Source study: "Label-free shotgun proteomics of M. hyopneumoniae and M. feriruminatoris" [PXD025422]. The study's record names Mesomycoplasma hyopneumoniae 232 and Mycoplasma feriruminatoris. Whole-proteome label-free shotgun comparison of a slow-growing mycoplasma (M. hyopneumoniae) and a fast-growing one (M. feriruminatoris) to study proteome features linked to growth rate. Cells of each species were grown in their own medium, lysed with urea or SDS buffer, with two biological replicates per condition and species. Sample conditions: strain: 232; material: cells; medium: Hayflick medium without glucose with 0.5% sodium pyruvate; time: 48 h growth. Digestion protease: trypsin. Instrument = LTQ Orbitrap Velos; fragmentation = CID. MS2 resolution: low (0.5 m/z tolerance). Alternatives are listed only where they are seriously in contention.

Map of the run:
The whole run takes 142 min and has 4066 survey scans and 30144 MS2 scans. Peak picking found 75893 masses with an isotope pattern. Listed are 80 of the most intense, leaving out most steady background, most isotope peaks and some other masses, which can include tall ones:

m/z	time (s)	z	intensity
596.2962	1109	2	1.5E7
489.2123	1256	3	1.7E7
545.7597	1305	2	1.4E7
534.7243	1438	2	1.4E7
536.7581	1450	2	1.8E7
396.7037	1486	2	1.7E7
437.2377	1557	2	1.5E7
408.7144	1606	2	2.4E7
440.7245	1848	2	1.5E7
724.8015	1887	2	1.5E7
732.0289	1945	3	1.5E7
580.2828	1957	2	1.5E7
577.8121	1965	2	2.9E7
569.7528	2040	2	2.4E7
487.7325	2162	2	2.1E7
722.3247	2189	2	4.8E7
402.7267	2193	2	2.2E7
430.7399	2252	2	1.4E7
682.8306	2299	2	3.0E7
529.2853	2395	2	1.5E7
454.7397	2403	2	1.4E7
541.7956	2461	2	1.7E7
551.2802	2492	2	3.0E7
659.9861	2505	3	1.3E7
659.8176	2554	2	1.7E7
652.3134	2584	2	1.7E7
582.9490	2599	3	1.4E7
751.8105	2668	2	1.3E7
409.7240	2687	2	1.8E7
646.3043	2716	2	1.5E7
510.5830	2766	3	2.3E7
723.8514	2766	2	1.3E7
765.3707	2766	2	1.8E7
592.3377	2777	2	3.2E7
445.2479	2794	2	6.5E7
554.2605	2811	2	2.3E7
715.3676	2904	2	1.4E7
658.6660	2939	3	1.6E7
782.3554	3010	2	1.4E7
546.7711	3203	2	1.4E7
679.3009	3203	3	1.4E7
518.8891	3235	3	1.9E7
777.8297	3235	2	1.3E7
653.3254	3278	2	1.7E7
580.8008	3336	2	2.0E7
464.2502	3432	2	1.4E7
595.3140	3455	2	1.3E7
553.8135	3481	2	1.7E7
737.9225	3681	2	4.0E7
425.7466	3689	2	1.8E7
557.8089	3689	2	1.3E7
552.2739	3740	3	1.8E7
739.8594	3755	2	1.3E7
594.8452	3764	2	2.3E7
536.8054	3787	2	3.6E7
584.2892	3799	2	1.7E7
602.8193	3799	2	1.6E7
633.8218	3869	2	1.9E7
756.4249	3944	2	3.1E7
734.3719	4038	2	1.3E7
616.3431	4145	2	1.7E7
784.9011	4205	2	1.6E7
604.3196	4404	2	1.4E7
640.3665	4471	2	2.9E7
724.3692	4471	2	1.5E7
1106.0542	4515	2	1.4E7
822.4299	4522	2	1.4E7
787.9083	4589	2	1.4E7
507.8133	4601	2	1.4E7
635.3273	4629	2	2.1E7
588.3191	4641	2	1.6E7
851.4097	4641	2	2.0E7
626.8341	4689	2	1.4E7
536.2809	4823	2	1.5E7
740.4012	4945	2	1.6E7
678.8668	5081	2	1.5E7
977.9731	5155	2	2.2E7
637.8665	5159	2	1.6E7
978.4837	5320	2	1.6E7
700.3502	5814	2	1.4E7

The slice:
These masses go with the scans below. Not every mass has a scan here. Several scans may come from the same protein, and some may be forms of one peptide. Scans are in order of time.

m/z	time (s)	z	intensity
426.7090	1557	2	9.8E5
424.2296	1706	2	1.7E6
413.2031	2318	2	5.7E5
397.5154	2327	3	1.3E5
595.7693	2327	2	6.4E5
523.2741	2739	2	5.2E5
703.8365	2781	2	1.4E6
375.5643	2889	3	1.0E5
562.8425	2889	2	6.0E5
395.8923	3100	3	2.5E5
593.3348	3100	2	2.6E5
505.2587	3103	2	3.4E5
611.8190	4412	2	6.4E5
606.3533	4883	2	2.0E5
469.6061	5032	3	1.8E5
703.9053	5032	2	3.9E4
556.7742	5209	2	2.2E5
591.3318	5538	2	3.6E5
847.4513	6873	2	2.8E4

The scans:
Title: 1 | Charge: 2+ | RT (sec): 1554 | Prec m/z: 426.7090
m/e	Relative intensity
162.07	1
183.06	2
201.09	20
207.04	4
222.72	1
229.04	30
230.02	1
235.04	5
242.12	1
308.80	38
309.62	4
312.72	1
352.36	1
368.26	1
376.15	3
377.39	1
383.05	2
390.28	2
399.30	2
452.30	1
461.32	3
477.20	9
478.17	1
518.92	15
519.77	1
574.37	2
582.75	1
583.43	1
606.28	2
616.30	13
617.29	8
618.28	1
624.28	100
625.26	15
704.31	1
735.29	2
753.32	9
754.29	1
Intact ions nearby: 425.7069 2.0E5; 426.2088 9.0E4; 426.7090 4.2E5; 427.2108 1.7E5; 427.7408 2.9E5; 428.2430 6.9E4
Hits: {"VEFSNEK": "95%"}
Fragment matches: y(3) = 390.28 | y(4) = 477.20 | y(5) = 624.28 | y(6) = 753.32 | b(2) = 229.04 | b(3) = 376.15 | a(2) = 201.09 | y(4) 13C = 478.17 | y(5) 13C = 625.26 | y(6) 13C = 754.29

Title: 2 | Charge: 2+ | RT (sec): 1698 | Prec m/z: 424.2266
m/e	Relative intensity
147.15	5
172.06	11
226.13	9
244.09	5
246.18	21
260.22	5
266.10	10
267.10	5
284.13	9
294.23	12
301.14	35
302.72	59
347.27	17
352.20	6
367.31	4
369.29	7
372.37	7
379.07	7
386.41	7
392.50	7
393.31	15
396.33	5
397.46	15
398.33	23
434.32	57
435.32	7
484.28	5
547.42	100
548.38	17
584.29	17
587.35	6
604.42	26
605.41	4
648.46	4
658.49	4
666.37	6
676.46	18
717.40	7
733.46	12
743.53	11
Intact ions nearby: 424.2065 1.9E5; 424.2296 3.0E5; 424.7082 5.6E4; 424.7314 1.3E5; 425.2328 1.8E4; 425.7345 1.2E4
Hits: {"NGEISSIK": "90%"}
Fragment matches: y(1) = 147.15 | y(2) = 260.22 | y(3) = 347.27 | y(4) = 434.32 | y(5) = 547.42 | y(6) = 676.46 | y(7) = 733.46 | y(7)(2+) = 367.31 | b(2) = 172.06 | b(3) = 301.14 | y(6)-H2O = 658.49 | b(3)-NH3 = 284.13 | b(4)-H2O = 396.33 | b(5)-NH3 = 484.28 | y(4) 13C = 435.32 | y(5) 13C = 548.38

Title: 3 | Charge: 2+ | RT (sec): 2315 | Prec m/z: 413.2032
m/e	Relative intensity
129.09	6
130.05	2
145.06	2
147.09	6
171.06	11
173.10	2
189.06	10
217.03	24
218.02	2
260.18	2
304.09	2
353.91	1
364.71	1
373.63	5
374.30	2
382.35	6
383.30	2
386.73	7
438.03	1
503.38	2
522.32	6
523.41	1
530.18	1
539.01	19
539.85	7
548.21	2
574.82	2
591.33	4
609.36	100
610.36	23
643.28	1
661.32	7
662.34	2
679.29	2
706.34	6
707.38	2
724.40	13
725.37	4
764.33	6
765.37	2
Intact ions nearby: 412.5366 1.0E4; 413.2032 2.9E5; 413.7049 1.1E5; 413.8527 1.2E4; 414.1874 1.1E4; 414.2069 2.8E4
Hits: {"TDSDFIK": "99%"}
Fragment matches: y(1) = 147.09 | y(2) = 260.18 | y(4) = 522.32 | y(5) = 609.36 | y(6) = 724.40 | b(2) = 217.03 | b(3) = 304.09 | b(6) = 679.29 | y(1)-H2O = 129.09 | y(5)-H2O = 591.33 | y(6)-H2O = 706.34 | b(5)-H2O = 548.21 | b(6)-H2O = 661.32 | a(2) = 189.06 | y(4) 13C = 523.41 | y(5) 13C = 610.36 | b(6)-H2O 13C = 662.34 | y(6) 13C = 725.37

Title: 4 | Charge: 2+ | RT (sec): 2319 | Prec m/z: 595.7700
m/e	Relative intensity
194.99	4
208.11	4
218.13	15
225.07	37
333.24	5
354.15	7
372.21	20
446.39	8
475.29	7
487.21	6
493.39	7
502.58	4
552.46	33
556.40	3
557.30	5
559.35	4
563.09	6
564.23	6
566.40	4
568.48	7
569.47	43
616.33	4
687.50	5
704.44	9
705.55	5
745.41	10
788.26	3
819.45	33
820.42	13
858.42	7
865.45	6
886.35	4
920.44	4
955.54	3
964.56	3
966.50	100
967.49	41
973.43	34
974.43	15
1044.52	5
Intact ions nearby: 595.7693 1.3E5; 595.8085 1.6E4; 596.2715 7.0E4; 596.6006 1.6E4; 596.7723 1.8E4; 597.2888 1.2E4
Hits: {"SHFDEELDAK": "99%"}
Fragment matches: y(2) = 218.13 | y(3) = 333.24 | y(4) = 446.39 | y(6) = 704.44 | y(7) = 819.45 | y(8) = 966.50 | y(9)(2+) = 552.46 | b(2) = 225.07 | b(3) = 372.21 | b(4) = 487.21 | b(5) = 616.33 | b(6) = 745.41 | b(7) = 858.42 | b(8) = 973.43 | b(9) = 1044.52 | y(5)-H2O = 557.30 | b(2)-NH3 = 208.11 | b(3)-H2O = 354.15 | b(8)-H2O = 955.54 | y(6) 13C = 705.55 | y(7) 13C = 820.42 | y(8) 13C = 967.49 | b(8) 13C = 974.43

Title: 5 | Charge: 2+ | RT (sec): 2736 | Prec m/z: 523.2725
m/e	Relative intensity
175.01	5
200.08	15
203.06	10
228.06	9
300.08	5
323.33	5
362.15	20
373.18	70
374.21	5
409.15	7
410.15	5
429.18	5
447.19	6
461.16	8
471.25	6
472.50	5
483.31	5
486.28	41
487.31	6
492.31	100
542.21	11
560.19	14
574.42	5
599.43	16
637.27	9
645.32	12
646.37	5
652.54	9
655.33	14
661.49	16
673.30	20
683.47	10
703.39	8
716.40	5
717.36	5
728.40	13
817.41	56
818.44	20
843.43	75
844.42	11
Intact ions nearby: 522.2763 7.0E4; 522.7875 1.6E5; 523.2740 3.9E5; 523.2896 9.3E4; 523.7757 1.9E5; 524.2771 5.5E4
Hits: {"TTDELLPEK": "99%"}
Fragment matches: y(3) = 373.18 | y(4) = 486.28 | y(5) = 599.43 | y(6) = 728.40 | y(7) = 843.43 | b(2) = 203.06 | b(4) = 447.19 | b(5) = 560.19 | b(6) = 673.30 | b(3)-H2O = 300.08 | b(4)-H2O = 429.18 | b(5)-H2O = 542.21 | b(6)-H2O = 655.33 | a(2) = 175.01 | a(6) = 645.32 | y(3) 13C = 374.21 | y(4) 13C = 487.31 | y(7) 13C = 844.42

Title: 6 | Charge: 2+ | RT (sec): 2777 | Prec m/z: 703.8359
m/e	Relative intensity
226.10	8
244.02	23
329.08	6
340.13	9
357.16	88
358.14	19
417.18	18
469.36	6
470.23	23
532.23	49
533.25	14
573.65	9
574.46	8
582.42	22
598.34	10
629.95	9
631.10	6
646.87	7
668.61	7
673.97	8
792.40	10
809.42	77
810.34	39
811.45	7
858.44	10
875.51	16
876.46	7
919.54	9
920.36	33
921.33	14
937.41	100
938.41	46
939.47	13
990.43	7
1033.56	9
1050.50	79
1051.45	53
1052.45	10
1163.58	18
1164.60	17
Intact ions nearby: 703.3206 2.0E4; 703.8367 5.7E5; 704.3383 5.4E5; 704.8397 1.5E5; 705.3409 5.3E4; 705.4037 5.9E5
Hits: {"NEIIQNYDQNR": "99%"}
Fragment matches: y(3) = 417.18 | y(4) = 532.23 | y(6) = 809.42 | y(7) = 937.41 | y(7)(2+) = 469.36 | y(8) = 1050.50 | y(9) = 1163.58 | y(9)(2+) = 582.42 | y(10)(2+) = 646.87 | b(2) = 244.02 | b(3) = 357.16 | b(4) = 470.23 | b(5) = 598.34 | b(7) = 875.51 | b(8) = 990.43 | y(6)-NH3 = 792.40 | y(7)-NH3 = 920.36 | y(8)-NH3 = 1033.56 | b(2)-H2O = 226.10 | b(3)-NH3 = 340.13 | b(7)-NH3 = 858.44 | a(3) = 329.08 | b(3) 13C = 358.14 | y(4) 13C = 533.25 | y(6) 13C = 810.34 | b(7) 13C = 876.46 | y(7)-NH3 13C = 921.33 | y(7) 13C = 938.41 | y(8) 13C = 1051.45

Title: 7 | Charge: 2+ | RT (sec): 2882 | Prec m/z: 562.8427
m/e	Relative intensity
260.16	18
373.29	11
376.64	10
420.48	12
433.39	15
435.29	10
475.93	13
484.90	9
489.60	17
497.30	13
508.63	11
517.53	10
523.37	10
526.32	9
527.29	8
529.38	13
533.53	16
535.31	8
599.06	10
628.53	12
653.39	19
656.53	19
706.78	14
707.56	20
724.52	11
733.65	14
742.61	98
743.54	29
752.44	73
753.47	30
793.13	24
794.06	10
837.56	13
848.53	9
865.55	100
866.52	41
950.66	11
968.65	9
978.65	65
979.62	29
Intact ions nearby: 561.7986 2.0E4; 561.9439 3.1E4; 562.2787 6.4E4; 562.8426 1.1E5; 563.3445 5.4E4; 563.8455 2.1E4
Hits: {"RPNEVGVLLK": "99%"}
Fragment matches: y(2) = 260.16 | y(3) = 373.29 | y(5) = 529.38 | y(6) = 628.53 | y(9) = 968.65 | y(9)(2+) = 484.90 | b(4) = 497.30 | b(6) = 653.39 | b(7) = 752.44 | b(8) = 865.55 | b(9) = 978.65 | b(8)-NH3 = 848.53 | a(8) = 837.56 | y(9)-H2O or a(9) = 950.66 | b(7) 13C = 753.47 | b(8) 13C = 866.52 | b(9) 13C = 979.62

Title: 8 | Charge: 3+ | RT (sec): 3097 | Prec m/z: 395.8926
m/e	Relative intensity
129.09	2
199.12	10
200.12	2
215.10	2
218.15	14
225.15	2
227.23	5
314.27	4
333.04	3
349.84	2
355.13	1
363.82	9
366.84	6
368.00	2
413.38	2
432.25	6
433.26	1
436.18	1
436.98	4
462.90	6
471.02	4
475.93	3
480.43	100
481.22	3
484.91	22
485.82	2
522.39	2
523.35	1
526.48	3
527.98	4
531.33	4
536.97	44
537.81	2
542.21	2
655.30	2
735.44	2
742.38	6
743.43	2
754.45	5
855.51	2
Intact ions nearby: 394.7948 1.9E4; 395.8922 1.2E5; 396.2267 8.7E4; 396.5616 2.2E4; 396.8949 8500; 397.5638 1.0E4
Hits: {"LLSHGFVVDAK": "99%"}
Fragment matches: y(2) = 218.15 | y(4) = 432.25 | y(5) = 531.33 | y(7) = 735.44 | y(8)(2+) = 436.98 | y(9)(2+) = 480.43 | y(10)(2+) = 536.97 | b(2) = 227.23 | b(3) = 314.27 | b(6) = 655.30 | b(7) = 754.45 | b(9)(2+) = 484.91 | y(1)-H2O = 129.09 | y(10)-H2O(2+) = 527.98 | b(9)-H2O(2+) = 475.93 | a(2) = 199.12

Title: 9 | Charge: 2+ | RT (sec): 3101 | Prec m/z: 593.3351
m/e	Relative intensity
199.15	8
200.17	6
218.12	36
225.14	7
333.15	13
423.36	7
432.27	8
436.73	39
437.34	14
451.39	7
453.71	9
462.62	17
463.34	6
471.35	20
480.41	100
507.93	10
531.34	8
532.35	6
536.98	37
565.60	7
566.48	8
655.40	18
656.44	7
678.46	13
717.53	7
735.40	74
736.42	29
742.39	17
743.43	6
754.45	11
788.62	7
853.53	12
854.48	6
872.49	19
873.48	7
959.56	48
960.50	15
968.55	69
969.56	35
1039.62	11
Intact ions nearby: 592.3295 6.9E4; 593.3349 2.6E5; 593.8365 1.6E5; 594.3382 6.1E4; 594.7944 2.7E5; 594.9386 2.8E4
The same neutral mass as scan 8, at another charge and at about the same time. The peaks in common include scan 8's b(7), y(2), y(4), y(5), y(7), y(8)(2+), y(9)(2+) and y(10)(2+).
Hits: {"LLSHGFVVDAK": "99%"}
Fragment matches: y(2) = 218.12 | y(3) = 333.15 | y(4) = 432.27 | y(5) = 531.34 | y(6) = 678.46 | y(7) = 735.40 | y(8) = 872.49 | y(8)(2+) = 436.73 | y(9) = 959.56 | y(9)(2+) = 480.41 | y(10)(2+) = 536.98 | b(4) = 451.39 | b(6) = 655.40 | b(7) = 754.45 | b(8) = 853.53 | b(9) = 968.55 | b(10) = 1039.62 | y(7)-H2O = 717.53 | y(9)-H2O(2+) = 471.35 | a(2) = 199.15 | a(4) = 423.36 | b(6) 13C = 656.44 | y(8) 13C = 873.48 | y(9) 13C = 960.50 | b(9) 13C = 969.56

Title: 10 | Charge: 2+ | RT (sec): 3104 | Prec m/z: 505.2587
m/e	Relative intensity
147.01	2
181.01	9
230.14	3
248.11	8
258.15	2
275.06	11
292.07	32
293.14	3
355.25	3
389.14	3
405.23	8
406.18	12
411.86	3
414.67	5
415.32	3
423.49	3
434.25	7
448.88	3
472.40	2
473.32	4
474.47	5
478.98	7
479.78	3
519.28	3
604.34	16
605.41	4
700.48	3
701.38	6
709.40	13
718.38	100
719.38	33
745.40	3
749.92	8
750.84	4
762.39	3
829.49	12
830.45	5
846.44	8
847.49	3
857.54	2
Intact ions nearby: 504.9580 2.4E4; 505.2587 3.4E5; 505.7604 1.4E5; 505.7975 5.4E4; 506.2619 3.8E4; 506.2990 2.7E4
Hits: {"YQNLGWTK": "99%"}
Fragment matches: y(1) = 147.01 | y(2) = 248.11 | y(3) = 434.25 | y(5) = 604.34 | y(6) = 718.38 | b(2) = 292.07 | b(3) = 406.18 | b(4) = 519.28 | b(6) = 762.39 | y(2)-H2O = 230.14 | y(4)-H2O = 473.32 | y(6)-NH3 = 701.38 | y(7)-NH3 = 829.49 | b(2)-NH3 = 275.06 | b(3)-NH3 = 389.14 | b(6)-NH3 = 745.40 | y(5) 13C = 605.41 | y(6) 13C = 719.38 | y(7)-NH3 13C = 830.45

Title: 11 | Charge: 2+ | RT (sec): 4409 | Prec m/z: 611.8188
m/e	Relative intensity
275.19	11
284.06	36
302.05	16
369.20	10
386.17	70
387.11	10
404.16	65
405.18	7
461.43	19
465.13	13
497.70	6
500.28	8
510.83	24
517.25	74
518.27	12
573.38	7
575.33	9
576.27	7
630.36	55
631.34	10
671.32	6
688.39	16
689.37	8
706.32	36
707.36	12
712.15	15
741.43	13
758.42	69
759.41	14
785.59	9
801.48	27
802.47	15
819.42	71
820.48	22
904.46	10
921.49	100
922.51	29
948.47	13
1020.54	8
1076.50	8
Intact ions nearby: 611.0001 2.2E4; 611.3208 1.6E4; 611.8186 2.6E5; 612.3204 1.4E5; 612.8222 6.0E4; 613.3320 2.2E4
Hits: {"DSVYQLIEQK": "99%"}
Fragment matches: y(2) = 275.19 | y(3) = 404.16 | y(4) = 517.25 | y(5) = 630.36 | y(6) = 758.42 | y(7) = 921.49 | y(7)(2+) = 461.43 | y(8) = 1020.54 | y(8)(2+) = 510.83 | b(3) = 302.05 | b(4) = 465.13 | b(6) = 706.32 | b(7) = 819.42 | b(8) = 948.47 | b(9) = 1076.50 | y(3)-H2O = 386.17 | y(4)-NH3 = 500.28 | y(6)-NH3 = 741.43 | y(7)-NH3 = 904.46 | b(3)-H2O = 284.06 | b(6)-H2O = 688.39 | b(7)-H2O = 801.48 | y(3)-H2O 13C = 387.11 | y(3) 13C = 405.18 | y(4) 13C = 518.27 | y(5) 13C = 631.34 | b(6) 13C = 707.36 | y(6) 13C = 759.41 | b(7)-H2O 13C = 802.47 | b(7) 13C = 820.48 | y(7) 13C = 922.51

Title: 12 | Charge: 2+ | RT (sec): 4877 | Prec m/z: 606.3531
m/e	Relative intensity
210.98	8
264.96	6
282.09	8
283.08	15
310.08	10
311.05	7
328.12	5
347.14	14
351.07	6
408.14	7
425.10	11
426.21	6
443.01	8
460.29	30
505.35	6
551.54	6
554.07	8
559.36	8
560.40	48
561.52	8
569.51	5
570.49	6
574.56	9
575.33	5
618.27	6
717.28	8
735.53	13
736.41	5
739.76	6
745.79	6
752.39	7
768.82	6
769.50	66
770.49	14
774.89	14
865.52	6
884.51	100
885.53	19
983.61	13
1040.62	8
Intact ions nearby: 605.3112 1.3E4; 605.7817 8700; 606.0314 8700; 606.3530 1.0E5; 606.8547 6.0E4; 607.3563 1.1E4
Hits: {"GNGVDPLVILSK": "99%"}
Fragment matches: y(3) = 347.14 | y(4) = 460.29 | y(5) = 559.36 | y(7) = 769.50 | y(8) = 884.51 | y(9) = 983.61 | y(10) = 1040.62 | b(4) = 328.12 | b(8) = 752.39 | b(9) = 865.52 | b(3)-H2O = 210.98 | b(4)-H2O = 310.08 | b(5)-H2O = 425.10 | y(7) 13C = 770.49 | y(8) 13C = 885.53

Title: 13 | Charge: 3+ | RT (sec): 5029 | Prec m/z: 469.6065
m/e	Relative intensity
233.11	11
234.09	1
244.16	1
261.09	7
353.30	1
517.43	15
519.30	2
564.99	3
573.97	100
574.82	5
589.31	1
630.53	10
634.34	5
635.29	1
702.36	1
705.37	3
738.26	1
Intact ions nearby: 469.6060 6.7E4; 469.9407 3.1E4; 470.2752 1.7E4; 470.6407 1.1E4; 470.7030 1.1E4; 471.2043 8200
Hits: {"FLITNLADFKPK": "99%"}
Fragment matches: y(2) = 244.16 | y(4) = 519.30 | y(5) = 634.34 | y(6) = 705.37 | y(9)(2+) = 517.43 | y(10)(2+) = 573.97 | y(11)(2+) = 630.53 | b(2) = 261.09 | b(5) = 589.31 | b(6) = 702.36 | y(10)-H2O(2+) = 564.99 | a(2) = 233.11 | y(5) 13C = 635.29

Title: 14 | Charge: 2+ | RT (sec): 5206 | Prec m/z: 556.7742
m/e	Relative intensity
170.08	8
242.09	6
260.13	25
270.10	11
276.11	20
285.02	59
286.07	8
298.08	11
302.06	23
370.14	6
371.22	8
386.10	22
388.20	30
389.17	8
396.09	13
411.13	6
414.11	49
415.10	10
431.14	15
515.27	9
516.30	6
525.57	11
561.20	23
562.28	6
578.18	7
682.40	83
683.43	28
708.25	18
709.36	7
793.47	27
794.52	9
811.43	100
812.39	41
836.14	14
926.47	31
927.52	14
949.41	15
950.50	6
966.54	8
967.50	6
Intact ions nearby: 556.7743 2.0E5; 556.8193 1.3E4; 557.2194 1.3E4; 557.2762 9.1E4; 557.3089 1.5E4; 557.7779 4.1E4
Hits: {"WDEFFQIK": "99%"}
Fragment matches: y(2) = 260.13 | y(3) = 388.20 | y(5) = 682.40 | y(6) = 811.43 | y(7) = 926.47 | b(2) = 302.06 | b(3) = 431.14 | b(4) = 578.18 | b(7) = 966.54 | y(2)-H2O = 242.09 | y(3)-H2O = 370.14 | y(3)-NH3 = 371.22 | y(6)-H2O = 793.47 | b(7)-NH3 = 949.41 | y(3) 13C = 389.17 | y(5) 13C = 683.43 | y(6)-H2O 13C = 794.52 | y(6) 13C = 812.39 | y(7) 13C = 927.52 | b(7)-NH3 13C = 950.50

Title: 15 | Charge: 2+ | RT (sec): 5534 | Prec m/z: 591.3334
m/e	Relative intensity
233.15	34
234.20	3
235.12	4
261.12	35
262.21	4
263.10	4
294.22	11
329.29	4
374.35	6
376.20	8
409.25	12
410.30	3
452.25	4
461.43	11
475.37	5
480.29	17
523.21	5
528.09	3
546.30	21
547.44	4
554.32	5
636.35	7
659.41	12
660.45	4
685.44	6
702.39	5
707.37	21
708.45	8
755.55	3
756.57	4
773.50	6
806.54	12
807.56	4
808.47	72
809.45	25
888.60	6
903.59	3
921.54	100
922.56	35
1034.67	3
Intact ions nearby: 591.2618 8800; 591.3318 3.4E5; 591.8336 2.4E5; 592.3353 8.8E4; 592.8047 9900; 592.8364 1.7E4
Compared with scan 13, this peptide measures about 225.15 Da lighter. Recurring here: that scan's b(2) and b(6). Moved by the same mass, divided by the ion's charge: scan 13's y(4) to 294.22 (y(2) here), y(5) to 409.25 (y(3) here), y(6) to 480.29 (y(4) here), y(10)(2+) to 461.43 (y(8)(2+) here).
Hits: {"FLITNLADFK": "99%"}
Fragment matches: y(2) = 294.22 | y(3) = 409.25 | y(4) = 480.29 | y(6) = 707.37 | y(7) = 808.47 | y(8) = 921.54 | y(8)(2+) = 461.43 | y(9) = 1034.67 | b(2) = 261.12 | b(3) = 374.35 | b(4) = 475.37 | b(6) = 702.39 | b(7) = 773.50 | b(8) = 888.60 | y(8)-H2O = 903.59 | b(6)-NH3 = 685.44 | b(7)-H2O = 755.55 | b(7)-NH3 = 756.57 | a(2) = 233.15 | y(3) 13C = 410.30 | y(6) 13C = 708.45 | y(7) 13C = 809.45 | y(8) 13C = 922.56

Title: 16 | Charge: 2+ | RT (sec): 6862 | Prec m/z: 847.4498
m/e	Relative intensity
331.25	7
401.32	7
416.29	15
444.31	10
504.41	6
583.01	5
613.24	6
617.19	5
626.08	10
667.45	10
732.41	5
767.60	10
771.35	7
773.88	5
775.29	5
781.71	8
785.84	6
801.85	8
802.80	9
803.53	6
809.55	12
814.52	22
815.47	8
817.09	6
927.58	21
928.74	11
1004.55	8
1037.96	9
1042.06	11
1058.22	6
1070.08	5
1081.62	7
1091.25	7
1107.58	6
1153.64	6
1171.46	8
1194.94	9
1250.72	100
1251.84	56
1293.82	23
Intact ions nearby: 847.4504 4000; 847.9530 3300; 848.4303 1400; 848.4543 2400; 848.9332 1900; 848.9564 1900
Hits: {"SWGIPLIIFYDQNK": "95%"}
Fragment matches: y(4) = 504.41 | y(5) = 667.45 | y(6) = 814.52 | y(7) = 927.58 | y(9) = 1153.64 | y(10) = 1250.72 | y(10)(2+) = 626.08 | b(3) = 331.25 | b(4) = 444.31 | b(7) = 767.60 | a(4) = 416.29 | y(6) 13C = 815.47 | y(7) 13C = 928.74 | y(10) 13C = 1251.84

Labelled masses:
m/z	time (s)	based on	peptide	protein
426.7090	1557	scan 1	VEFSNEK	ileS
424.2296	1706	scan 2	NGEISSIK	pgk
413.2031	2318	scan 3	TDSDFIK	ileS
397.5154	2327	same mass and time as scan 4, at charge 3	SHFDEELDAK	ileS
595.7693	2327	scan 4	SHFDEELDAK	ileS
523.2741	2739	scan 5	TTDELLPEK	ileS
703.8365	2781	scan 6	NEIIQNYDQNR	ileS
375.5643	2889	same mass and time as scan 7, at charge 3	RPNEVGVLLK	ileS
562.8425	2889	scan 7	RPNEVGVLLK	ileS
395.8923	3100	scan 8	LLSHGFVVDAK	ileS
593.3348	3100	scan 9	LLSHGFVVDAK	ileS
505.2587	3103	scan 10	YQNLGWTK	ileS
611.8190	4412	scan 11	DSVYQLIEQK	ileS
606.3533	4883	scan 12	GNGVDPLVILSK	ileS
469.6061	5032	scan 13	FLITNLADFKPK	ileS
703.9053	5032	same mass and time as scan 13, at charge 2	FLITNLADFKPK	ileS
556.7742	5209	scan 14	WDEFFQIK	ileS
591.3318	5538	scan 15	FLITNLADFK	ileS
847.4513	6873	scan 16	SWGIPLIIFYDQNK	ileS

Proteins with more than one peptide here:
- Scans 1, 3, 4, 5, 6, 7, 8, 9, 10, 11, 12, 13, 14, 15 and 16: 14 peptides of Isoleucine--tRNA ligase (ileS, Q602B7, Mesomycoplasma hyopneumoniae). These scans cover residues 456-469, 498-514, 574-584, 593-604, 646-657, 677-687, 775-802, 810-826 and 839-845 of its 886 residues.